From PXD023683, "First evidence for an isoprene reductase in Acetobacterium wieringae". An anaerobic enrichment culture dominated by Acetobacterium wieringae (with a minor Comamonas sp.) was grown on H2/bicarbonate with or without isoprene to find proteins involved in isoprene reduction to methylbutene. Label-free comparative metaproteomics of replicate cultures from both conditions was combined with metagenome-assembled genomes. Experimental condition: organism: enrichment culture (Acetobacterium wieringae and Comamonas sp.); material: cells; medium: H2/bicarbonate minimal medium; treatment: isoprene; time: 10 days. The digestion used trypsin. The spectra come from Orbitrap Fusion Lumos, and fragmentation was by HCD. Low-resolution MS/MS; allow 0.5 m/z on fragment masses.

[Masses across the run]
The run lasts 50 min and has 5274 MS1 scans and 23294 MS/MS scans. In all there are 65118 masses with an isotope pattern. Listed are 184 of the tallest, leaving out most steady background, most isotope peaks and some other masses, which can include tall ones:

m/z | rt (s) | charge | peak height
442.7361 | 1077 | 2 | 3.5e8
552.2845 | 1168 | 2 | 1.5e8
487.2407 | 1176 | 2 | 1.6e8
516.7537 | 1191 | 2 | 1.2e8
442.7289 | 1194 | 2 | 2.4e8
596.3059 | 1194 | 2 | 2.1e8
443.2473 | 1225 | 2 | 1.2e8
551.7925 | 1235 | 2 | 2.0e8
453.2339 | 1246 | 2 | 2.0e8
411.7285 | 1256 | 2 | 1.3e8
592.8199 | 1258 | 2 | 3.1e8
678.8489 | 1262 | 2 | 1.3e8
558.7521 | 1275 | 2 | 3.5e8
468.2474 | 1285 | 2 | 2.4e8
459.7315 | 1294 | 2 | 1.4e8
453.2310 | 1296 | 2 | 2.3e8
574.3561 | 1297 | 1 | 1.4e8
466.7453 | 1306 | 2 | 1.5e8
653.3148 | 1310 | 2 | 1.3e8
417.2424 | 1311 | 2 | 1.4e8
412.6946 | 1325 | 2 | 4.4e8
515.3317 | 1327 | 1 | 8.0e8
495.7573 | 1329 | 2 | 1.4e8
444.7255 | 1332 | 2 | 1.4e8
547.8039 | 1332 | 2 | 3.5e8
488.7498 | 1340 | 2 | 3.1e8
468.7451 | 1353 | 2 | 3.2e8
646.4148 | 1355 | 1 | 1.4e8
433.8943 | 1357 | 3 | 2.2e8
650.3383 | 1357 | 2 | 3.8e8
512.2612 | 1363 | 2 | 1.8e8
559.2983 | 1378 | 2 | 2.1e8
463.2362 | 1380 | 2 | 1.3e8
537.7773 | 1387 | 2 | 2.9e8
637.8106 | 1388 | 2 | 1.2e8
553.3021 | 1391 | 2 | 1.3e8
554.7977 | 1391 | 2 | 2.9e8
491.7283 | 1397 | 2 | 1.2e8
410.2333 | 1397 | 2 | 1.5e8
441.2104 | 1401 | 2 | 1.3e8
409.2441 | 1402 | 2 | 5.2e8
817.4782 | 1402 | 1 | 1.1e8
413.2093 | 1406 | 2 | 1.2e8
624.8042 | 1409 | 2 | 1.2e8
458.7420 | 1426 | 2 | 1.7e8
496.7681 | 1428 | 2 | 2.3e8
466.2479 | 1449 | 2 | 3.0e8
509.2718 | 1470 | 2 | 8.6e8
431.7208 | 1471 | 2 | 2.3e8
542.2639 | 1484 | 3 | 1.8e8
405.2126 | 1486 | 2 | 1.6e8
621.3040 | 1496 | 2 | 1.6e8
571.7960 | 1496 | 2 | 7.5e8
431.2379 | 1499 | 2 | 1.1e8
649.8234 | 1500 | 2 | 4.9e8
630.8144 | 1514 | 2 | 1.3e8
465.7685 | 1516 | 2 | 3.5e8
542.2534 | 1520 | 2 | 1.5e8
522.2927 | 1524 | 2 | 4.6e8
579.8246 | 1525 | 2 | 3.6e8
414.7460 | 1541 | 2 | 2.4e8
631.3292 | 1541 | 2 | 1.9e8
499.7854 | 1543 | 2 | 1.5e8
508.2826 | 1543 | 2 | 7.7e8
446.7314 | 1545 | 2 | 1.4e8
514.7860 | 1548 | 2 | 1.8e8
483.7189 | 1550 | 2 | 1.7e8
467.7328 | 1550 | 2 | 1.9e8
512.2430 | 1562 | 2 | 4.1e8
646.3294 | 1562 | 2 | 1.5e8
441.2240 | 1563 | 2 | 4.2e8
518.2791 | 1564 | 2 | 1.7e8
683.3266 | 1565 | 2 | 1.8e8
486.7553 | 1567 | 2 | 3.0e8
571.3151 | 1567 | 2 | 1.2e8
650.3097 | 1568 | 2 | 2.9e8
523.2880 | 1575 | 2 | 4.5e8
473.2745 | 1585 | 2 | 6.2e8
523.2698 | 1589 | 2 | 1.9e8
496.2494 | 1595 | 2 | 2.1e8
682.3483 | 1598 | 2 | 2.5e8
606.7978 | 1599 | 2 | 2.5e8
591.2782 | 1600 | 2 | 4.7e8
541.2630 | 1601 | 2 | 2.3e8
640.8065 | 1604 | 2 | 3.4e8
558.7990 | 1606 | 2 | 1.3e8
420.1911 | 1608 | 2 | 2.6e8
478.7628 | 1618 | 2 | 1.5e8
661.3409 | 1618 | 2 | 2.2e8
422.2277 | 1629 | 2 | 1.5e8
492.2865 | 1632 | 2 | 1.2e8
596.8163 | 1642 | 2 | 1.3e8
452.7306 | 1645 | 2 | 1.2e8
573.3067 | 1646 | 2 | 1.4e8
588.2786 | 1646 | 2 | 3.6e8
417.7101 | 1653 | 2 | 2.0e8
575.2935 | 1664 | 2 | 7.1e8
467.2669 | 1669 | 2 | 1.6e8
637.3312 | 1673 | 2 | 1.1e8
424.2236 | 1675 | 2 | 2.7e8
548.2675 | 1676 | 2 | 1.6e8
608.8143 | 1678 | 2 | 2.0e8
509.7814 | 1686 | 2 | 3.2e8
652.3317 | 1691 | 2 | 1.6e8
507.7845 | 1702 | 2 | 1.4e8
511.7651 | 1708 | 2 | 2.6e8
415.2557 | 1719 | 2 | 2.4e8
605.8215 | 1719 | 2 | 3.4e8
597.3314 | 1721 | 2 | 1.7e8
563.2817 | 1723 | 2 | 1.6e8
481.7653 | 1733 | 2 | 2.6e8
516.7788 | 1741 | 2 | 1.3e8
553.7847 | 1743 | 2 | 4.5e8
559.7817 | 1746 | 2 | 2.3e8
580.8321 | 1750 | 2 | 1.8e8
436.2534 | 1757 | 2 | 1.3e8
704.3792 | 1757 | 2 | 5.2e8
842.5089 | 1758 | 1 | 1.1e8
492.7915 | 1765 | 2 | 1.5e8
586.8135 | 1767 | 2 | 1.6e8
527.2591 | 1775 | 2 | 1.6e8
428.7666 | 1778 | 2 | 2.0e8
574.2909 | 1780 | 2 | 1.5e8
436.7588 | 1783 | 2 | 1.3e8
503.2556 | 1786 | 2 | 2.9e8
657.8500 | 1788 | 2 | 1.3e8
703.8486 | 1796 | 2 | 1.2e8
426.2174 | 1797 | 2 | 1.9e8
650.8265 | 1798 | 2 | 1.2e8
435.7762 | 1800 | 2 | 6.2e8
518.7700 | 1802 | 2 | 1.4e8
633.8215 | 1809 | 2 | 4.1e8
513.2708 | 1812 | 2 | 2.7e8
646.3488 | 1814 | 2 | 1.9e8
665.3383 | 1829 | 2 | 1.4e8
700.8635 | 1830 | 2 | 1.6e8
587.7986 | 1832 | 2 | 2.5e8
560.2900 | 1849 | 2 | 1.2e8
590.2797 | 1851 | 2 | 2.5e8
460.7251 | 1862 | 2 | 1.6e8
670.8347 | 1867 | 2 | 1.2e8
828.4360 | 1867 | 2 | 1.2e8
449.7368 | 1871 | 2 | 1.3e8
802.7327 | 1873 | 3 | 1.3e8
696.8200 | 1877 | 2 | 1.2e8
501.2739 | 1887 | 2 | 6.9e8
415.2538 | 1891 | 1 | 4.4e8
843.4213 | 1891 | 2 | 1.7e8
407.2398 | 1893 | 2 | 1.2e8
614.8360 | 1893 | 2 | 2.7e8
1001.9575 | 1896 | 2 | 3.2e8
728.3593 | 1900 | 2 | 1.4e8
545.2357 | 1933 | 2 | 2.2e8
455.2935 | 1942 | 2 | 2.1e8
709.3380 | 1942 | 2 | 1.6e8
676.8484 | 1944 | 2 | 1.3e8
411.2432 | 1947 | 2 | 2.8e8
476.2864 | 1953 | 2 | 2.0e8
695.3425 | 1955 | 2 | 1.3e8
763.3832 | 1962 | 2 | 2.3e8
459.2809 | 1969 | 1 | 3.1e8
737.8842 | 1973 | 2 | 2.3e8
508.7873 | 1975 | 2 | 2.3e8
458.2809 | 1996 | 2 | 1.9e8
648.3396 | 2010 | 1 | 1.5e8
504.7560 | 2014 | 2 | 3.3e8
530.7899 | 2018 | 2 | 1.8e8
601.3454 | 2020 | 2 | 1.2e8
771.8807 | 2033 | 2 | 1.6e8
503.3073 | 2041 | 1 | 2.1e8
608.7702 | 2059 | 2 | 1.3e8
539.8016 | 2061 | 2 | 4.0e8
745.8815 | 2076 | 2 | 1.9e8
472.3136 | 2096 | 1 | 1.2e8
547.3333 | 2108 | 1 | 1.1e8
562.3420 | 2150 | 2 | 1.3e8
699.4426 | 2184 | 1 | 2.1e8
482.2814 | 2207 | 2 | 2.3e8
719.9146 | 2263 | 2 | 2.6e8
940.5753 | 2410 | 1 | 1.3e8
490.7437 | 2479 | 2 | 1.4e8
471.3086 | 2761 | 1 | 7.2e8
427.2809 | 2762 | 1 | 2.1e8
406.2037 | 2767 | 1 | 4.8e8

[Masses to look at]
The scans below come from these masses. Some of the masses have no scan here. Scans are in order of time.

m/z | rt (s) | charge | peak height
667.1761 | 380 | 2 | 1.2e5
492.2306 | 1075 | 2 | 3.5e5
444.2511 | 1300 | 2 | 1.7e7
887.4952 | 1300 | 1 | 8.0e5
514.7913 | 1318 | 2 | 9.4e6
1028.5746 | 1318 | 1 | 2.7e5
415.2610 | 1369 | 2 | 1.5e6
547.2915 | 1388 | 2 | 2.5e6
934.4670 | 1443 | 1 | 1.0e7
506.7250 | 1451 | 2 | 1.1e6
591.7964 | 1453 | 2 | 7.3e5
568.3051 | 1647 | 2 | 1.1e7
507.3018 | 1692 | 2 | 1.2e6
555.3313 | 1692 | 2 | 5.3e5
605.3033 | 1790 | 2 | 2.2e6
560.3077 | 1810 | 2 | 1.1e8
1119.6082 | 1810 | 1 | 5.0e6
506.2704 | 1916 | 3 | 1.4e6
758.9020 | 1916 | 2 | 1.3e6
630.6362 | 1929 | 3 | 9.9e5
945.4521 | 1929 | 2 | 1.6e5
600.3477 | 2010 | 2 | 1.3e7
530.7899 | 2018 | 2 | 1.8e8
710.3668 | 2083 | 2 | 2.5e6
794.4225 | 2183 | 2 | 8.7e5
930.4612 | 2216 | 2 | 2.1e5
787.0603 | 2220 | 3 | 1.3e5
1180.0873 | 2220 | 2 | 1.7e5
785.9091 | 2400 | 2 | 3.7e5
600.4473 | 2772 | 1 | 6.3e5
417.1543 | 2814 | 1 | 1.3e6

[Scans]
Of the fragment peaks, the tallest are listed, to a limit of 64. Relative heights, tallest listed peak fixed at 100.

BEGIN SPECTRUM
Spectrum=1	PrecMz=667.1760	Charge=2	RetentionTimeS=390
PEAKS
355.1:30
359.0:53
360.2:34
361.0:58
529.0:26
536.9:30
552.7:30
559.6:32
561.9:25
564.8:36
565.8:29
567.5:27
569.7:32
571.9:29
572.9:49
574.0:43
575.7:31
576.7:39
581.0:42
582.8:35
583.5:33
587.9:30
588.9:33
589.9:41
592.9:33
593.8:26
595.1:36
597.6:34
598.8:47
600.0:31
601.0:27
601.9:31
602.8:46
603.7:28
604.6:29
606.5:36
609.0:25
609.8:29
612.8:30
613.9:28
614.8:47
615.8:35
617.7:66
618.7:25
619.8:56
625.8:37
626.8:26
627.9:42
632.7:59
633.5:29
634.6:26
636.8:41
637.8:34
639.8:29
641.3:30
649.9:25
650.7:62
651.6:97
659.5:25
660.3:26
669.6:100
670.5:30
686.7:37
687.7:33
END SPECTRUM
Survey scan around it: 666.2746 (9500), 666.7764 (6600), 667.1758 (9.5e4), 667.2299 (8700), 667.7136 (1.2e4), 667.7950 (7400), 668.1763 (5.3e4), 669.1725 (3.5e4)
Best match: none found

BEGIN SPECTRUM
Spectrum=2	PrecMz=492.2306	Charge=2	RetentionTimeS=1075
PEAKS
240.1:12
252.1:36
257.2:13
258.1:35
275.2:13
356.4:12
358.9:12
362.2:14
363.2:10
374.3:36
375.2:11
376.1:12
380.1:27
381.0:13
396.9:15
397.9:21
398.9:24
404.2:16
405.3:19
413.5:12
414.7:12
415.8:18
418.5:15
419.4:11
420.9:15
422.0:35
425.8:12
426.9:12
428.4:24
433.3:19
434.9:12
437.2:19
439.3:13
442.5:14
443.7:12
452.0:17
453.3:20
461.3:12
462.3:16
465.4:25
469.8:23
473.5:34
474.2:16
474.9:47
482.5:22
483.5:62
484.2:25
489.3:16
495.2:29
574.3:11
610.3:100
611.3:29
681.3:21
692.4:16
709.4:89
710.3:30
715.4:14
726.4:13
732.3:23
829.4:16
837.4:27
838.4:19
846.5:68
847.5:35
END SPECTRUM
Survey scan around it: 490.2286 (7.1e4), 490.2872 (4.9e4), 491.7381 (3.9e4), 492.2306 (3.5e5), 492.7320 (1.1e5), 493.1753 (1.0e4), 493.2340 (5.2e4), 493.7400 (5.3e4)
Best match: HNQDDVQK
Estimated probability: 0.99
Identified fragments:
610.3 → b5
709.4 → b6
846.5 → y7
483.5 → prec-H2O++
252.1 → b2
374.3 → y3
258.1 → y2-NH3
847.5 → y7 isotope
710.3 → b6 isotope
495.2 → b4
611.3 → b5 isotope
837.4 → b7
380.1 → b3
732.3 → y6
838.4 → b7 isotope
489.3 → y4
829.4 → y7-NH3
715.4 → y6-NH3
362.2 → b3-H2O
275.2 → y2
257.2 → y2-H2O
375.2 → y3 isotope

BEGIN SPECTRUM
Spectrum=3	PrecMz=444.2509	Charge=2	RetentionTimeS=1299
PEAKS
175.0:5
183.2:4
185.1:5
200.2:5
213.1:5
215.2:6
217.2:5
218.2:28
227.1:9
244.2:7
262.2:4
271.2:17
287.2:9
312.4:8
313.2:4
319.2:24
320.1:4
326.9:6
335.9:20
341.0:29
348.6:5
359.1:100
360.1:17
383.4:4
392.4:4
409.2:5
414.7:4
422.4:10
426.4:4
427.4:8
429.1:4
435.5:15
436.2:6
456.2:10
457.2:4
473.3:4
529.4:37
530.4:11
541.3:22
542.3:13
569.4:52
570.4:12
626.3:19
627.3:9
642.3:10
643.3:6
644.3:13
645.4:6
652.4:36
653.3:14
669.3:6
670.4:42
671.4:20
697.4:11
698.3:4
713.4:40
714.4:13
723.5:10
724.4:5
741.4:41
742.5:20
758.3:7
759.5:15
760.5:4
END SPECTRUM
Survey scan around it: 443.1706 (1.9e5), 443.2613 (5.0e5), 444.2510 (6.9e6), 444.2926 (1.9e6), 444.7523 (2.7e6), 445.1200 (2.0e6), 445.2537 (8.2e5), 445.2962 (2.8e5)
Best match: SRDPITAK
Estimated probability: 0.99
Identified fragments:
359.1 → b3
569.4 → b5
670.4 → b6
741.4 → b7
529.4 → y5
652.4 → b6-H2O
218.2 → y2
319.2 → y3
541.3 → a5
742.5 → b7 isotope
671.4 → b6 isotope
626.3 → y6-H2O
360.1 → b3 isotope
435.5 → prec-H2O++
644.3 → y6
570.4 → b5 isotope
530.4 → y5 isotope
723.5 → b7-H2O
456.2 → b4
227.1 → b2-NH3
244.2 → b2
645.4 → y6 isotope
200.2 → y2-H2O
457.2 → b4 isotope

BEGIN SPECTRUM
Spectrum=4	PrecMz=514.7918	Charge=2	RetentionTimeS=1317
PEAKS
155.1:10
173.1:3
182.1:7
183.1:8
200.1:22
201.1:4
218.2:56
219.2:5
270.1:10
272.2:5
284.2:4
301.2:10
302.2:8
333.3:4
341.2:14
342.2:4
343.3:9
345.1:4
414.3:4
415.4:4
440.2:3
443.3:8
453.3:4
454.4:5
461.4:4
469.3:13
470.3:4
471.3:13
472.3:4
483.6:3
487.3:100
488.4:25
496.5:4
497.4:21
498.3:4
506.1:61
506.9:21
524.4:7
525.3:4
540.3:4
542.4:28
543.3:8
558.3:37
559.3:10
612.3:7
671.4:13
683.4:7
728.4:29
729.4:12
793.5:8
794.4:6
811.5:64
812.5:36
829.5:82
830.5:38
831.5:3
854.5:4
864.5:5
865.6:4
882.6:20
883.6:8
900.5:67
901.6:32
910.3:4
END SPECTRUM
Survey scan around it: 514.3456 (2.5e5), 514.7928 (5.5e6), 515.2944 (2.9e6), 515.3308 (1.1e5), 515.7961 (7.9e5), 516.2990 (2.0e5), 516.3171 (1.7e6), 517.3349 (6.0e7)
Best match: KATGLAPGDAK
Estimated probability: 0.99
Identified fragments:
487.3 → y5
829.5 → y9
900.5 → y10
811.5 → b9
506.1 → prec-H2O++
218.2 → y2
830.5 → y9 isotope
558.3 → y6
812.5 → b9 isotope
901.6 → y10 isotope
728.4 → y8
542.4 → b6
488.4 → y5 isotope
200.1 → b2
882.6 → b10
341.2 → b4-NH3
671.4 → y7
471.3 → b5
469.3 → y5-H2O
729.4 → y8 isotope
301.2 → b3
559.3 → y6 isotope
183.1 → b2-NH3
793.5 → b9-H2O
543.3 → b6 isotope
524.4 → b6-H2O
182.1 → b2-H2O
454.4 → b5-NH3
864.5 → b10-H2O
453.3 → b5-H2O
333.3 → y3
472.3 → b5 isotope
284.2 → b3-NH3
854.5 → a10
540.3 → y6-H2O

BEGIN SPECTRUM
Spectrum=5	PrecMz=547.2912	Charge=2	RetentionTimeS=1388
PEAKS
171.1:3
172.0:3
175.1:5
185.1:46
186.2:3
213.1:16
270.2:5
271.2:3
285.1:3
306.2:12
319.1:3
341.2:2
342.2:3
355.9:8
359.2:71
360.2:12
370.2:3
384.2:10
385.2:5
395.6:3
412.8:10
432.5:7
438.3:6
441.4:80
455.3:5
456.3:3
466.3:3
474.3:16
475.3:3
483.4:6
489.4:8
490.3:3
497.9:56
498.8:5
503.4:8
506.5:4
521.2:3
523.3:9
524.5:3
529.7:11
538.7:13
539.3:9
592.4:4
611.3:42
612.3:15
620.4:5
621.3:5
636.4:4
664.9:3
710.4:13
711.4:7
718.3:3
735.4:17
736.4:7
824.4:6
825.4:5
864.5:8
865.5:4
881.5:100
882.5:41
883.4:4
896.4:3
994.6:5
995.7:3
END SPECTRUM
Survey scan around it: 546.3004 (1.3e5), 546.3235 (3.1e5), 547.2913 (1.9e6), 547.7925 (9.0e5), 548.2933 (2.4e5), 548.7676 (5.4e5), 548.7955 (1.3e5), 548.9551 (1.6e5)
Best match: VIGNVHDPSR
Estimated probability: 0.99
Identified fragments:
881.5 → y8
441.4 → y8++
359.2 → y3
497.9 → y9++
185.1 → a2
611.3 → y5
882.5 → y8 isotope
735.4 → b7
474.3 → y4
213.1 → b2
612.3 → y5 isotope
710.4 → y6
360.2 → y3 isotope
306.2 → y5++
412.8 → y7++
384.2 → b4
355.9 → y6++
864.5 → y8-NH3
711.4 → y6 isotope
736.4 → b7 isotope
824.4 → y7
483.4 → b5
175.1 → y1
455.3 → a5
994.6 → y9
620.4 → b6
270.2 → b3
592.4 → a6
865.5 → y8-NH3 isotope
466.3 → b5-NH3
718.3 → b7-NH3
995.7 → y9 isotope
475.3 → y4 isotope
342.2 → y3-NH3
341.2 → y3-H2O

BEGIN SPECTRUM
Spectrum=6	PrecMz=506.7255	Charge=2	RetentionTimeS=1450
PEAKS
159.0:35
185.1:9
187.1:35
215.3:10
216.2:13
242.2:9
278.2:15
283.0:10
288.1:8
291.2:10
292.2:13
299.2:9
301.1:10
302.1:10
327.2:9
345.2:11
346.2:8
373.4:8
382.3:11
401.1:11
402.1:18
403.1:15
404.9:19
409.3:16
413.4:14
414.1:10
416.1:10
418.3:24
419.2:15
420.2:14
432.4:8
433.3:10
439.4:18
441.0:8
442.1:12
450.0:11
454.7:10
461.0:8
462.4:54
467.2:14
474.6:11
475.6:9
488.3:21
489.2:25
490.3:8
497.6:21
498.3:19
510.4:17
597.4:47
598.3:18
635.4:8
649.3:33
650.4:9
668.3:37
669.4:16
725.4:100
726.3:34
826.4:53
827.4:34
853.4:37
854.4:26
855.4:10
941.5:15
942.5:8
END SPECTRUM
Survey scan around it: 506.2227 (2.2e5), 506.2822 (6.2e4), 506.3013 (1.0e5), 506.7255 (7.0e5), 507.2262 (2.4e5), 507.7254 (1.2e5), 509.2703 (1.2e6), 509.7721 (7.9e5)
Best match: ADTGASTMMK
Estimated probability: 0.99
Identified fragments:
725.4 → y7
826.4 → y8
597.4 → y5
668.3 → y6
159.0 → a2
187.1 → b2
726.3 → y7 isotope
827.4 → y8 isotope
598.3 → y5 isotope
510.4 → y4
669.4 → y6 isotope
409.3 → y3
278.2 → y2
941.5 → y9
345.2 → b4
327.2 → b4-H2O
299.2 → y5++
942.5 → y9 isotope
288.1 → b3

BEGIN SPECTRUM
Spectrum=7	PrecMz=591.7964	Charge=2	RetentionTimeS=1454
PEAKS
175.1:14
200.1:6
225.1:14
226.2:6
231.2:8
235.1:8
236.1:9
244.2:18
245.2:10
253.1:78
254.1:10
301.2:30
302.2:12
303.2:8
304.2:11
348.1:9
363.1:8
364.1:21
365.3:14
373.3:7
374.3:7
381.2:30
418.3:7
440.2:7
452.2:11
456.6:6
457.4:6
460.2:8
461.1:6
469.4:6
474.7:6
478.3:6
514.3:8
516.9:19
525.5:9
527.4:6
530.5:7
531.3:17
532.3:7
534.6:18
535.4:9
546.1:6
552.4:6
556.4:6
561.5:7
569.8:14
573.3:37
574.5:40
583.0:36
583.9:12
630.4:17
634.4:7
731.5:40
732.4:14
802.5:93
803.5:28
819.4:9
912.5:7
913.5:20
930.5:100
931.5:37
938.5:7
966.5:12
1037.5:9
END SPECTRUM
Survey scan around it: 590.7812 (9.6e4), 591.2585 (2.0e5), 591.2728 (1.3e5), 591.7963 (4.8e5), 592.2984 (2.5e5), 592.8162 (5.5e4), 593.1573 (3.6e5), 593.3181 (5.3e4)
Best match: DHQATVLNER
Estimated probability: 0.99
Identified fragments:
930.5 → y8
802.5 → y7
253.1 → b2
731.5 → y6
931.5 → y8 isotope
583.0 → prec-H2O++
381.2 → b3
803.5 → y7 isotope
364.1 → b3-NH3
913.5 → y8-NH3
534.6 → y9++
531.3 → y4
630.4 → y5
225.1 → a2
732.4 → y6 isotope
175.1 → y1
452.2 → b4
304.2 → y2
236.1 → b2-NH3
525.5 → y9-H2O++
235.1 → b2-H2O
363.1 → b3-H2O
514.3 → y4-NH3
418.3 → y3
532.3 → y4 isotope
634.4 → b6-H2O
912.5 → y8-H2O

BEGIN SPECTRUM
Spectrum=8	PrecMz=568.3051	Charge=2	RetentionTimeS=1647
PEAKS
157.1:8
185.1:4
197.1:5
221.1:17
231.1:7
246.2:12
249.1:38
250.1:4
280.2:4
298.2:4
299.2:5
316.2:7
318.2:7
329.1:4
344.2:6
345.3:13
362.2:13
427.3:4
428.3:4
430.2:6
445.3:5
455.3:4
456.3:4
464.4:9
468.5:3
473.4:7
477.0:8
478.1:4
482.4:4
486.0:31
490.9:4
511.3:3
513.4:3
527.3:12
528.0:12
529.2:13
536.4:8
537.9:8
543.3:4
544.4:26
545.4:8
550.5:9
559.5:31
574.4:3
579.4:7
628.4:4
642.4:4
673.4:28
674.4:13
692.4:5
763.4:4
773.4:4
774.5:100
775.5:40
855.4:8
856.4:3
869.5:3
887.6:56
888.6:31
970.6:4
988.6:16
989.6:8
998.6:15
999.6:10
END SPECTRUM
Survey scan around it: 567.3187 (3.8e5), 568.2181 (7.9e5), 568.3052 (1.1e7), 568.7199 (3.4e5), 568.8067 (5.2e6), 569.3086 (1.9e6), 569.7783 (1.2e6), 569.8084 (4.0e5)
Best match: M[Oxidation]TLTEAQVVK
Estimated probability: 0.99
Identified fragments:
774.5 → y7
887.6 → y8
775.5 → y7 isotope
249.1 → b2
888.6 → y8 isotope
486.0 → y9-H2O++
559.5 → prec-H2O++
673.4 → y6
544.4 → y5
221.1 → a2
988.6 → y9
674.4 → y6 isotope
362.2 → b3
345.3 → y3
527.3 → y5-NH3
246.2 → y2
545.4 → y5 isotope
989.6 → b9
231.1 → b2-H2O
473.4 → y4
344.2 → b3-H2O
445.3 → b4-H2O
456.3 → y4-NH3
455.3 → y4-H2O
773.4 → b7-H2O
763.4 → a7
970.6 → y9-H2O
574.4 → b5-H2O
869.5 → y8-H2O

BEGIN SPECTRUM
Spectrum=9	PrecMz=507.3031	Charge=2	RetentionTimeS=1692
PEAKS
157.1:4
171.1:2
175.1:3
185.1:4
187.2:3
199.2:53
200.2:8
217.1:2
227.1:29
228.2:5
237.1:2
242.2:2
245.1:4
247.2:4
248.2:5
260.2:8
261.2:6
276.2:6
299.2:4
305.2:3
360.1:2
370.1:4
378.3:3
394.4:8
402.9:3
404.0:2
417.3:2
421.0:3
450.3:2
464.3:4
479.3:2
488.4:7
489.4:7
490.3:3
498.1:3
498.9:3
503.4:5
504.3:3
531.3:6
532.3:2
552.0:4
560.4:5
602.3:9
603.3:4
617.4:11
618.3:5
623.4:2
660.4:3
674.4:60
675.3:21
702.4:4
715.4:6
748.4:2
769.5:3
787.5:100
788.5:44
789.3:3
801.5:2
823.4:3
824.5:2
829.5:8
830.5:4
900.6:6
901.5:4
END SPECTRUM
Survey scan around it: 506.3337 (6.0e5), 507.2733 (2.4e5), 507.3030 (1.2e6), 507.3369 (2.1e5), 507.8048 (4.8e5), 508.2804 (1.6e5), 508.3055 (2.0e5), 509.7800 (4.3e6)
Best match: IIIGGGPTSAK
Estimated probability: 0.99
Identified fragments:
787.5 → y9
674.4 → y8
199.2 → a2
788.5 → y9 isotope
227.1 → b2
675.3 → y8 isotope
617.4 → y7
900.6 → y10
618.3 → y7 isotope
503.4 → y5
560.4 → y6
901.5 → y10 isotope
769.5 → y9-H2O
305.2 → y3

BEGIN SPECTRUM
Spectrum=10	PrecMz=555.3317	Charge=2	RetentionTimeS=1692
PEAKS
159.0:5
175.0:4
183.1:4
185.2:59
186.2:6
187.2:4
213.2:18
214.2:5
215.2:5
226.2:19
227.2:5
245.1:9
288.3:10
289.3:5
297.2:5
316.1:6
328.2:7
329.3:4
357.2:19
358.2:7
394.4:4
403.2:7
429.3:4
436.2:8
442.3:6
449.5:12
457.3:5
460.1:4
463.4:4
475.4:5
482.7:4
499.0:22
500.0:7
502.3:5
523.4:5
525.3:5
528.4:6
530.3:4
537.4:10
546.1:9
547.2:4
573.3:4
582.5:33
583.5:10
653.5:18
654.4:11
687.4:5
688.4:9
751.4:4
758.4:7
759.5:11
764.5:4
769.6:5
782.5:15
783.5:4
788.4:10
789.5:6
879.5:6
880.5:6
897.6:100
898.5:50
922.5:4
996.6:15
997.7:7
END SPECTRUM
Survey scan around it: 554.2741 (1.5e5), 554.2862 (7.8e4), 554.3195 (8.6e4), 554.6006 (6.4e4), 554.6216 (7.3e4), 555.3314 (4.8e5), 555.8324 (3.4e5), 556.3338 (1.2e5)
Best match: LVDEAPKPLK
Estimated probability: 0.99
Identified fragments:
897.6 → y8
185.2 → a2
898.5 → y8 isotope
582.5 → y5
499.0 → y9++
357.2 → y3
213.2 → b2
653.5 → y6
996.6 → y9
782.5 → y7
449.5 → y8++
583.5 → y5 isotope
546.1 → prec-H2O++
328.2 → b3
997.7 → y9 isotope
358.2 → y3 isotope
528.4 → b5
879.5 → y8-H2O
457.3 → b4
783.5 → y7 isotope
429.3 → a4
764.5 → y7-H2O

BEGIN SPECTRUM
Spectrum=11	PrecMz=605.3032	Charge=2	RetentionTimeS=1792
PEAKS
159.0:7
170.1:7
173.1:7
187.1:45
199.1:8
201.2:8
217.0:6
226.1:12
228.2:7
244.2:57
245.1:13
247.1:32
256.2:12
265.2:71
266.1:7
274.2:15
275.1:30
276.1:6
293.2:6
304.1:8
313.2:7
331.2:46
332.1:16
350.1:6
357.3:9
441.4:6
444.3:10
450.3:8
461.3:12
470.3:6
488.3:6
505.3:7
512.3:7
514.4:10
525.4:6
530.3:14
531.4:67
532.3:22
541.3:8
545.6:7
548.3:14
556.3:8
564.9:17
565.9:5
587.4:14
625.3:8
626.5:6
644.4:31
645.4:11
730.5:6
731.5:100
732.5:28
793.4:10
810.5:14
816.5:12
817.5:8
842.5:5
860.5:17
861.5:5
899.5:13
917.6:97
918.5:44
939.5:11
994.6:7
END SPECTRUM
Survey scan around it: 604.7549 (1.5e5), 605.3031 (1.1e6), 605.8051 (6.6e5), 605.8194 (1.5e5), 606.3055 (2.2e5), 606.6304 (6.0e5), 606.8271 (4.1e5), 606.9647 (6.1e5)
Best match: EYGESLSISPK
Estimated probability: 0.99
Identified fragments:
731.5 → y7
917.6 → y9
265.2 → a2
531.4 → y5
244.2 → y2
331.2 → y3
918.5 → y9 isotope
644.4 → y6
275.1 → b2-H2O
732.5 → y7 isotope
532.3 → y5 isotope
860.5 → y8
548.3 → b5-H2O
899.5 → y9-H2O
461.3 → b4-H2O
645.4 → y6 isotope
444.3 → y4
514.4 → y5-NH3
357.3 → y7-H2O++
313.2 → y3-H2O
350.1 → b3
293.2 → b2
842.5 → y8-H2O

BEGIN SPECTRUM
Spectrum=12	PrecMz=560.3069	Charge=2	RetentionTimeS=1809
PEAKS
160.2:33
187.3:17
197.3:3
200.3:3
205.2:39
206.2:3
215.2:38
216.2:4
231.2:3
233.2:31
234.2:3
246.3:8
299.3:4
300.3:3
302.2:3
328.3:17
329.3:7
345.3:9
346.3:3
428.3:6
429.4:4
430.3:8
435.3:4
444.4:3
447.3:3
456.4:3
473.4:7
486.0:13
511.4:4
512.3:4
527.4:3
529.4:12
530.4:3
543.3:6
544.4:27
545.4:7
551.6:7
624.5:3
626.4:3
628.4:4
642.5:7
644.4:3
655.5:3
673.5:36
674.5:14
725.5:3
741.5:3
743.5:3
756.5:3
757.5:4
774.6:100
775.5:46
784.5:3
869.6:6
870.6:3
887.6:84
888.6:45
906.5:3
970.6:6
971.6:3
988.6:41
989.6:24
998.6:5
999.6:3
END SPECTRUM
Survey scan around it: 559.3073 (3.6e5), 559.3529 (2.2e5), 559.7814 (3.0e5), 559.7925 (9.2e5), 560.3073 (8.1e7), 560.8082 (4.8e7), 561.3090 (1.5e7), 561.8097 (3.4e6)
Relative to scan 8, this peptide measures about 16.00 Da lighter. The peaks in common include scan 8's y2, y3, y4, y5, y6, y7, y8 and y9. Moved by the same mass: scan 8's b2 to 233.2, b3 to 346.3.
Best match: MTLTEAQVVK
Estimated probability: 0.99
Identified fragments:
774.6 → y7
887.6 → y8
888.6 → y8 isotope
988.6 → y9
205.2 → a2
215.2 → b2-H2O
673.5 → y6
233.2 → b2
544.4 → y5
989.6 → y9 isotope
328.3 → b3-H2O
674.5 → y6 isotope
486.0 → y9-H2O++
345.3 → y3
430.3 → b4-NH3
246.3 → y2
545.4 → y5 isotope
473.4 → y4
869.6 → y8-H2O
970.6 → y9-H2O
756.5 → y7-H2O
527.4 → y5-NH3
346.3 → b3
456.4 → y4-NH3
655.5 → y6-H2O
447.3 → b4
444.4 → y8++

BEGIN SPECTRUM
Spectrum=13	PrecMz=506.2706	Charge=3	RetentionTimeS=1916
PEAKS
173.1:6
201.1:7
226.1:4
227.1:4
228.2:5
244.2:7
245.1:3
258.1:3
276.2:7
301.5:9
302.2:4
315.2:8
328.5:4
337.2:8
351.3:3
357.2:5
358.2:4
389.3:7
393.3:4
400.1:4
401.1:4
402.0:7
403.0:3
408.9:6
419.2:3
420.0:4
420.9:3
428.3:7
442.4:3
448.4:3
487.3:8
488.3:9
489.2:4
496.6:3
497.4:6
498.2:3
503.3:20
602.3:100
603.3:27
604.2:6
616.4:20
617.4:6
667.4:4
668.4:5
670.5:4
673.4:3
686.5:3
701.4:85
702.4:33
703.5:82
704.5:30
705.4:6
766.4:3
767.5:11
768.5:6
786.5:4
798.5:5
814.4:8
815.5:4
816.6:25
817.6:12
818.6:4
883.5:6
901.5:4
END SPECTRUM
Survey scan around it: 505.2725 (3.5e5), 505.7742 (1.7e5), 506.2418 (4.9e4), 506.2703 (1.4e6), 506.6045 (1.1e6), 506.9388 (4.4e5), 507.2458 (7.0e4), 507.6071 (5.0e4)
Best match: SRNEDVLSINLEK
Estimated probability: 0.99
Identified fragments:
602.3 → b5
701.4 → b6
703.5 → y6
702.4 → b6 isotope
704.5 → y6 isotope
603.3 → b5 isotope
816.6 → y7
503.3 → y4
616.4 → y5
817.6 → y7 isotope
301.5 → b5++
814.4 → b7
487.3 → b4
244.2 → b2
389.3 → y3
276.2 → y2
408.9 → y7++
883.5 → b8-H2O
617.4 → y5 isotope
227.1 → b2-NH3
226.1 → b2-H2O
815.5 → b7 isotope
901.5 → b8
258.1 → y2-H2O
351.3 → b6++

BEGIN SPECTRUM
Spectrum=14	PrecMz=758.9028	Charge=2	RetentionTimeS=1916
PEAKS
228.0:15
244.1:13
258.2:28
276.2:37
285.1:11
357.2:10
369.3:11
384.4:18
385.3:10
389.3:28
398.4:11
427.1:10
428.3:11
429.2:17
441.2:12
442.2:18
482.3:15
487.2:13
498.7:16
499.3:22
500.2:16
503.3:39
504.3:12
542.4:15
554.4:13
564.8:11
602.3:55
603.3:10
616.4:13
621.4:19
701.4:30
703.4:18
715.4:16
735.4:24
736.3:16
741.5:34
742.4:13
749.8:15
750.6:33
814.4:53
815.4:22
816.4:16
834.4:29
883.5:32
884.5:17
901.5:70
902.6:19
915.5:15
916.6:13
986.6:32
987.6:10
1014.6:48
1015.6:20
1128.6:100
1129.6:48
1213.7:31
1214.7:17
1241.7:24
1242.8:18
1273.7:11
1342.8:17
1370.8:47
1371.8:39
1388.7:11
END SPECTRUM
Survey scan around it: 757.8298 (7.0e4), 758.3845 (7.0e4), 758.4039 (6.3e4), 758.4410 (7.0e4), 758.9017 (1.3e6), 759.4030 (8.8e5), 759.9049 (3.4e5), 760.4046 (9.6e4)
Same neutral mass as scan 13, in a different charge state and at about the same time. The peaks in common include that scan's b6, b7, b8, y2, y3, y4, y5 and y6.
Best match: SRNEDVLSINLEK
Estimated probability: 0.99
Identified fragments:
1128.6 → b10
901.5 → b8
602.3 → b5
814.4 → b7
1014.6 → b9
1129.6 → b10 isotope
1370.8 → b12
503.3 → y4
1371.8 → b12 isotope
276.2 → y2
883.5 → b8-H2O
701.4 → b6
258.2 → y2-H2O
389.3 → y3
1241.7 → b11
815.4 → b7 isotope
1015.6 → b9 isotope
621.4 → b11++
902.6 → b8 isotope
703.4 → y6
1242.8 → b11 isotope
715.4 → y12++
749.8 → prec-H2O++
915.5 → y8
244.1 → b2
487.2 → b4
616.4 → y5
504.3 → y4 isotope
1273.7 → y11
603.3 → b5 isotope

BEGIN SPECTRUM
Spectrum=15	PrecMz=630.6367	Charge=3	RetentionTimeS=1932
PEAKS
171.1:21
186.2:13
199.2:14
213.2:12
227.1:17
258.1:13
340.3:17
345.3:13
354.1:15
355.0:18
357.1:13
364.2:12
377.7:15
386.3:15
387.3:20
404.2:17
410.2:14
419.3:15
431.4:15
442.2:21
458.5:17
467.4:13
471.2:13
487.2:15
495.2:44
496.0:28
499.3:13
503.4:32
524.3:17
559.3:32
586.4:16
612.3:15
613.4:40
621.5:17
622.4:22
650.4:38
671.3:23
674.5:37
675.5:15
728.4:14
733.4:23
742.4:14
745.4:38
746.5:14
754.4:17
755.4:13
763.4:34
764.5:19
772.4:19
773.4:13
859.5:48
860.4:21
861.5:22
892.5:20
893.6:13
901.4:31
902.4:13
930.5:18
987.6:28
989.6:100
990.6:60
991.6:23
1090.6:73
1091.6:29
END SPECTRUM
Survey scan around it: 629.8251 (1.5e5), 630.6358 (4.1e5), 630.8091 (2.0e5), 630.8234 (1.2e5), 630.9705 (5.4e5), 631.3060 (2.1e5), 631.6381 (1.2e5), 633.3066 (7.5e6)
Best match: TDHLGM[Oxidation]TEPELFVQEK
Estimated probability: 0.99
Identified fragments:
989.6 → y8
990.6 → y8 isotope
495.2 → y8++
650.4 → y5
745.4 → y6-H2O
763.4 → y6
503.4 → y4
901.4 → b8
671.3 → b6
442.2 → b8-H2O++
892.5 → y7
764.5 → y6 isotope
772.4 → b7
524.3 → b5
404.2 → y3
354.1 → b3
746.5 → y6-H2O isotope
258.1 → y2-H2O
893.6 → y7 isotope
467.4 → b4
902.4 → b8 isotope

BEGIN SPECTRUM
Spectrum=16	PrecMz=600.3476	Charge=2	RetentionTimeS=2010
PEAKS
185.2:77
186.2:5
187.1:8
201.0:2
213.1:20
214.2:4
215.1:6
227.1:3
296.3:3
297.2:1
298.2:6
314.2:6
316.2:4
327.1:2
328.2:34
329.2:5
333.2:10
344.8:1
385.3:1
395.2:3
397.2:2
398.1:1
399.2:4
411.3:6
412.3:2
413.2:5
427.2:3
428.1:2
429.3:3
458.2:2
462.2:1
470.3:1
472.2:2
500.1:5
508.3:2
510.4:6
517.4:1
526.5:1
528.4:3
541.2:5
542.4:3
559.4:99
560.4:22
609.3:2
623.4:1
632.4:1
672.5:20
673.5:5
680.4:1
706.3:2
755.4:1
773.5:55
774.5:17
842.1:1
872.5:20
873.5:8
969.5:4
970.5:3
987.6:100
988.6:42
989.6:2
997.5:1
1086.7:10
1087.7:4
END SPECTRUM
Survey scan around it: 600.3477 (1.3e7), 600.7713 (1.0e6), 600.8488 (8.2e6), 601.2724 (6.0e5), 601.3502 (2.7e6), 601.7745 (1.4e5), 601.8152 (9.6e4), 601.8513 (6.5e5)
Best match: LVDVTIPESVK
Estimated probability: 0.99
Identified fragments:
987.6 → y9
559.4 → y5
185.2 → a2
773.5 → y7
988.6 → y9 isotope
328.2 → b3
560.4 → y5 isotope
872.5 → y8
213.1 → b2
672.5 → y6
774.5 → y7 isotope
1086.7 → y10
333.2 → y3
873.5 → y8 isotope
510.4 → b5-H2O
673.5 → y6 isotope
1087.7 → y10 isotope
316.2 → y3-NH3
427.2 → b4
528.4 → b5

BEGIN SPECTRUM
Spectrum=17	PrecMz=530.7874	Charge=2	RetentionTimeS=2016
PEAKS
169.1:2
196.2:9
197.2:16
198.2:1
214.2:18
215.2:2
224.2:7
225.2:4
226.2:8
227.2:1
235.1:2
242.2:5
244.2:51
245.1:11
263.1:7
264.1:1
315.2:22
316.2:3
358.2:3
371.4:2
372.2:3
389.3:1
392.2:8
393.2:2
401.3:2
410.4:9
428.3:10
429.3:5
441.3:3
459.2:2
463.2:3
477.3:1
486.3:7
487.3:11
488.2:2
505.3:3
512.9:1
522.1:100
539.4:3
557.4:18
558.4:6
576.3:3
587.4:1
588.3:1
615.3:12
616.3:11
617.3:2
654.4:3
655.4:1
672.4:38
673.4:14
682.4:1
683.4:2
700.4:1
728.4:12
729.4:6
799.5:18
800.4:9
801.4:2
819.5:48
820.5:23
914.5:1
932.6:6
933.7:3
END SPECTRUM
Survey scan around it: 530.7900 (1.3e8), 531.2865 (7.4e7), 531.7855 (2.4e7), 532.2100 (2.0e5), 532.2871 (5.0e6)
Best match: QLFDEIAPK
Estimated probability: 0.99
Identified fragments:
522.1 → prec-H2O++
244.2 → y2
819.5 → y7
672.4 → y6
820.5 → y7 isotope
315.2 → y3
799.5 → b7-H2O
214.2 → a2
557.4 → y5
673.4 → y6 isotope
615.3 → b5-H2O
728.4 → b6-H2O
487.3 → b4-NH3
428.3 → y4
410.4 → y7++
226.2 → y2-H2O
224.2 → b2-H2O
486.3 → b4-H2O
558.4 → y5 isotope
932.6 → y8
242.2 → b2
372.2 → b3-NH3
933.7 → y8 isotope
539.4 → y5-H2O
654.4 → y6-H2O
371.4 → b3-H2O
488.2 → b4-NH3 isotope

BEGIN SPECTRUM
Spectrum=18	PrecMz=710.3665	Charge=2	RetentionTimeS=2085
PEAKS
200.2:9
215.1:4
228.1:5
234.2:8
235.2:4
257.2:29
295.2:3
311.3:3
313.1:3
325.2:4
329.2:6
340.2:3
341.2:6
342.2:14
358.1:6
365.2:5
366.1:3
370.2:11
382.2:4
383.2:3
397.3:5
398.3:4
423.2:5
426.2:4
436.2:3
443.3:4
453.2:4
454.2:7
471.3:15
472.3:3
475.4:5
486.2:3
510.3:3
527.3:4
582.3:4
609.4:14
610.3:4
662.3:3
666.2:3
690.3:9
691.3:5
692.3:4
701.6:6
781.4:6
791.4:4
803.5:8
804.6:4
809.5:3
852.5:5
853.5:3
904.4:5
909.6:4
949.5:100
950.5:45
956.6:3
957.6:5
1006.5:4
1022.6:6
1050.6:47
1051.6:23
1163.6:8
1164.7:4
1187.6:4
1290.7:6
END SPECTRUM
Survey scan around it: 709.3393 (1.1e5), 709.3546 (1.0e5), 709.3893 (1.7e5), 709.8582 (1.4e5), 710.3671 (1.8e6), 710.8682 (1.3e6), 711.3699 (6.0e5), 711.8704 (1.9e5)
Best match: AANITPAGDWYIK
Estimated probability: 0.99
Identified fragments:
949.5 → y8
1050.6 → y9
950.5 → y8 isotope
257.2 → b3
1051.6 → y9 isotope
471.3 → b5
609.4 → y4
342.2 → a4
370.2 → b4
1163.6 → y10
454.2 → b5-NH3
781.4 → y6
475.4 → y8++
423.2 → y3
852.5 → y7
443.3 → a5
610.3 → y4 isotope
1164.7 → y10 isotope
453.2 → b5-H2O
582.3 → y10++
853.5 → y7 isotope
472.3 → b5 isotope

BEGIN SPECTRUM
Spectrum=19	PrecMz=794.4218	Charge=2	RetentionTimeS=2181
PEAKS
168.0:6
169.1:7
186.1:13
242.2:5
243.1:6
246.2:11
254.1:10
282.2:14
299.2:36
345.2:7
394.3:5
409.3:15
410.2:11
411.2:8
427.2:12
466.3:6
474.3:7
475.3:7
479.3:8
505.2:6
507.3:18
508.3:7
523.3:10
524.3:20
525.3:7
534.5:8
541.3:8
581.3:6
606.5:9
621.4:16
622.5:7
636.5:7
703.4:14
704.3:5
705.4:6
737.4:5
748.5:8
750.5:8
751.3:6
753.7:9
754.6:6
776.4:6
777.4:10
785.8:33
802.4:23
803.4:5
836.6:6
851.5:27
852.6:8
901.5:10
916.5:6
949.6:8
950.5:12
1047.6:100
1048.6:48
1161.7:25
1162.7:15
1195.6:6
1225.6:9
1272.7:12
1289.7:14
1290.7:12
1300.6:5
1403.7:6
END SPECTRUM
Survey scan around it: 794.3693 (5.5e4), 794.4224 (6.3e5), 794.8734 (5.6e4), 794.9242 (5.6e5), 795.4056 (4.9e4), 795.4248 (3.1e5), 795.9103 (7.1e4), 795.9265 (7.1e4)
Best match: QGIQNPVTEFEVVK
Estimated probability: 0.99
Identified fragments:
1047.6 → y9
1048.6 → y9 isotope
299.2 → b3
785.8 → prec-H2O++
851.5 → y7
1161.7 → y10
524.3 → b5-NH3
621.4 → y5
409.3 → b4-H2O
1162.7 → y10 isotope
1289.7 → y11
282.2 → b3-NH3
186.1 → b2
427.2 → b4
950.5 → y8
1290.7 → y11 isotope
1272.7 → y11-NH3
246.2 → y2
523.3 → b5-H2O
1225.6 → b11-H2O
541.3 → b5
852.6 → y7 isotope
949.6 → b9-H2O
750.5 → y6
169.1 → b2-NH3
474.3 → y4
525.3 → b5-NH3 isotope
636.5 → y11-H2O++
622.5 → y5 isotope
345.2 → y3
581.3 → y10++
168.0 → b2-H2O
737.4 → b7

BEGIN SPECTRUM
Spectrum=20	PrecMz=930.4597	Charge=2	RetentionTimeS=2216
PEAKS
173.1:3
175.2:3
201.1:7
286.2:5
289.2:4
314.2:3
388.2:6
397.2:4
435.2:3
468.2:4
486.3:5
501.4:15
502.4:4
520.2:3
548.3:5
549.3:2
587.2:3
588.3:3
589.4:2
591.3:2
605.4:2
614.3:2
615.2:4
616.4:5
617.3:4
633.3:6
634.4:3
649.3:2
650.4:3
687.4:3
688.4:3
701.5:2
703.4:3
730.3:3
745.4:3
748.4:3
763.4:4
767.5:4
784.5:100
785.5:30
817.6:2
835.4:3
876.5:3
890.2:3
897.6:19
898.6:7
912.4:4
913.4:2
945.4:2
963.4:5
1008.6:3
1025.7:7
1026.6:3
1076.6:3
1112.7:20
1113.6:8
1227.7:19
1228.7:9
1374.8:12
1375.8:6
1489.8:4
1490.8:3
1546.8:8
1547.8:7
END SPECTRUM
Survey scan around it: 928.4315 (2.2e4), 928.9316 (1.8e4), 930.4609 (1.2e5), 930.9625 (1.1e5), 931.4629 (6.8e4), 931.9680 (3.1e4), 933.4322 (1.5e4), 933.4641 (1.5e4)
Best match: AELGDFDSQIPADIVNR
Estimated probability: 0.99
Identified fragments:
784.5 → y7
785.5 → y7 isotope
1112.7 → y10
1227.7 → y11
897.6 → y8
501.4 → y4
1374.8 → y12
1228.7 → y11 isotope
1113.6 → y10 isotope
1546.8 → y14
1025.7 → y9
898.6 → y8 isotope
201.1 → b2
1547.8 → y14 isotope
633.3 → b6
1375.8 → y12 isotope
388.2 → y3
486.3 → b5
963.4 → b9
616.4 → y5
286.2 → a3
289.2 → y2
1489.8 → y13
502.4 → y4 isotope
767.5 → y7-NH3
468.2 → b5-H2O
615.2 → b6-H2O
687.4 → y6
730.3 → b7-H2O
748.4 → b7
1076.6 → b10
175.2 → y1
1008.6 → y9-NH3
1026.6 → y9 isotope
745.4 → y13++
314.2 → b3
634.4 → b6 isotope
173.1 → a2
835.4 → b8
1490.8 → y13 isotope
605.4 → a6
945.4 → b9-H2O

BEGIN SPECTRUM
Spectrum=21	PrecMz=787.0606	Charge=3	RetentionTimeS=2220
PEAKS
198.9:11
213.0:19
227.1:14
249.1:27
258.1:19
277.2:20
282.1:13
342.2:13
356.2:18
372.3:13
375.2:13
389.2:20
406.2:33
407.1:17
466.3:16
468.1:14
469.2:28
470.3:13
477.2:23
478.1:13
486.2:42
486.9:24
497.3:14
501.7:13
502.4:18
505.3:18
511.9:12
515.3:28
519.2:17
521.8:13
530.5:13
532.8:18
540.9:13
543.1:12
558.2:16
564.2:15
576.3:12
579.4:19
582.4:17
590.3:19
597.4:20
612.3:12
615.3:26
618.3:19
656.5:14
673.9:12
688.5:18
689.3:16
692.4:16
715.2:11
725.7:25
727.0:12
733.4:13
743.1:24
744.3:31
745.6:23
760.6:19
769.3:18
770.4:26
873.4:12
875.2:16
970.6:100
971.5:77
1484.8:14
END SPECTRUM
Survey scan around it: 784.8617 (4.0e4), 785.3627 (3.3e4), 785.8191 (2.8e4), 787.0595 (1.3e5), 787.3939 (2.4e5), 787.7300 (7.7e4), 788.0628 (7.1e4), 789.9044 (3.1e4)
Best match: YLEVLAADPDSSQPEEILNQK
Estimated probability: 0.99
Identified fragments:
970.6 → y8
971.5 → y8 isotope
486.2 → y8++
406.2 → b3
744.3 → y6
249.1 → a2
615.3 → y5
743.1 → y13++
277.2 → b2
389.2 → y3
597.4 → y5-H2O
258.1 → y2-NH3
618.3 → b5
502.4 → y4
505.3 → b4
1484.8 → y13
873.4 → y7

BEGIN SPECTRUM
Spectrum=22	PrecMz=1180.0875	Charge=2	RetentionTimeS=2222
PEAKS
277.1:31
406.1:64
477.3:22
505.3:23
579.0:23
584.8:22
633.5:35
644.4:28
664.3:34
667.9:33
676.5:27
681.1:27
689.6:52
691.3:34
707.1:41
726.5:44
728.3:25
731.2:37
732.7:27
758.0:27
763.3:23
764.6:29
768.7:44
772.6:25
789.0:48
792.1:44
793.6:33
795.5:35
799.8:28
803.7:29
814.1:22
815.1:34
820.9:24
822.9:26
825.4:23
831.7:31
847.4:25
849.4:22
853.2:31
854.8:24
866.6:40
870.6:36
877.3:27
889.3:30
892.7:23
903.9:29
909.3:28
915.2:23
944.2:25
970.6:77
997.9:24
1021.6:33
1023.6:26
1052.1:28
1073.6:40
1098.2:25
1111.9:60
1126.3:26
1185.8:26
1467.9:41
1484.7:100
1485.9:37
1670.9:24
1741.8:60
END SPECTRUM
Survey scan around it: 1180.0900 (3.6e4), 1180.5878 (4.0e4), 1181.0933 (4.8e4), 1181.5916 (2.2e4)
Same neutral mass as scan 21, in a different charge state and at about the same time. Shared peaks include that scan's b2, b3, b4, y8 and y13.
Best match: YLEVLAADPDSSQPEEILNQK
Estimated probability: 0.90
Identified fragments:
1484.7 → y13
970.6 → y8
406.1 → b3
1741.8 → y16
689.6 → b6
277.1 → b2
1185.8 → y10
847.4 → a8
1670.9 → y15
505.3 → b4
477.3 → a4

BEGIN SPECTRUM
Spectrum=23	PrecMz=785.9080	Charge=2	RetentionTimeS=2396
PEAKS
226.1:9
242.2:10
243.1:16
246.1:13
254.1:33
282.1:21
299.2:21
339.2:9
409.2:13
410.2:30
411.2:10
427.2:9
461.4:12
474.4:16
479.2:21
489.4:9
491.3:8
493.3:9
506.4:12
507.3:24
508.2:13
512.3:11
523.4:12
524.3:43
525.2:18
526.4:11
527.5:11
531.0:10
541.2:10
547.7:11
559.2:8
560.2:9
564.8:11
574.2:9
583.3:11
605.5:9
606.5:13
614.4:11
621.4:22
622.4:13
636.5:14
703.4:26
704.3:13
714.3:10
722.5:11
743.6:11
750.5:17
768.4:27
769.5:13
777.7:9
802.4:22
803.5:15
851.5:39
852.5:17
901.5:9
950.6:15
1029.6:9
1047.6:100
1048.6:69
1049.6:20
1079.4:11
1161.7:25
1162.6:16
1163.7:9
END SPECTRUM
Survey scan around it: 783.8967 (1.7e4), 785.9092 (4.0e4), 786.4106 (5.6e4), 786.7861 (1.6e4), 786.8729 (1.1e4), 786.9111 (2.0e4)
Compared with scan 19, this peptide measures about 17.03 Da lighter. Recurring here: scan 19's y2, y4, y6, y7, y8, y9 and y10. Shifted by that mass: scan 19's b3 to 282.1, b4 to 410.2, b5 to 524.3.
Best match: [Gln->pyro-Glu]-QGIQNPVTEFEVVK
Estimated probability: 0.99
Identified fragments:
1047.6 → y9
1048.6 → y9 isotope
524.3 → b5
851.5 → y7
254.1 → a3
410.2 → b4
703.4 → b7-NH3
1161.7 → y10
507.3 → b5-NH3
621.4 → b6 or y5
282.1 → b3
525.2 → b5 isotope
750.5 → y6
852.5 → y7 isotope
474.4 → y4
1162.6 → y10 isotope
950.6 → y8
246.1 → y2
704.3 → b7-NH3 isotope
411.2 → b4 isotope
1029.6 → y9-H2O

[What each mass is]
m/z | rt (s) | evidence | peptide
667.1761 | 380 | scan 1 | not assigned
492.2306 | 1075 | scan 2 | HNQDDVQK
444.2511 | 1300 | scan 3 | SRDPITAK
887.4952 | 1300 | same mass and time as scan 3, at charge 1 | SRDPITAK
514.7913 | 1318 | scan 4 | KATGLAPGDAK
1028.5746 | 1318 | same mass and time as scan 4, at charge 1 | KATGLAPGDAK
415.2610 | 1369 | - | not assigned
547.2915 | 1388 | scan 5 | VIGNVHDPSR
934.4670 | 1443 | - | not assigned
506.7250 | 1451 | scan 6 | ADTGASTMMK
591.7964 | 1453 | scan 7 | DHQATVLNER
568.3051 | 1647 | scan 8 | M[Oxidation]TLTEAQVVK
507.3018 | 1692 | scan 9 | IIIGGGPTSAK
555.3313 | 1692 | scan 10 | LVDEAPKPLK
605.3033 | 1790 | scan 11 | EYGESLSISPK
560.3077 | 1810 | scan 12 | MTLTEAQVVK
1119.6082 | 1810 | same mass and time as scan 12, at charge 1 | MTLTEAQVVK
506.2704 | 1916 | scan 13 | SRNEDVLSINLEK
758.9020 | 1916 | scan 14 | SRNEDVLSINLEK
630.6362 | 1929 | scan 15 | TDHLGM[Oxidation]TEPELFVQEK
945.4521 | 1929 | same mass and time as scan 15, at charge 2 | TDHLGM[Oxidation]TEPELFVQEK
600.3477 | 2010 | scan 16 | LVDVTIPESVK
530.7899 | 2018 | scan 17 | QLFDEIAPK
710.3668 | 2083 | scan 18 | AANITPAGDWYIK
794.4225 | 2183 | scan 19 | QGIQNPVTEFEVVK
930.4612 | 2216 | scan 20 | AELGDFDSQIPADIVNR
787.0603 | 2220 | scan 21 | YLEVLAADPDSSQPEEILNQK
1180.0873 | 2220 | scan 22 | YLEVLAADPDSSQPEEILNQK
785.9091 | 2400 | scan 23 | [Gln->pyro-Glu]-QGIQNPVTEFEVVK
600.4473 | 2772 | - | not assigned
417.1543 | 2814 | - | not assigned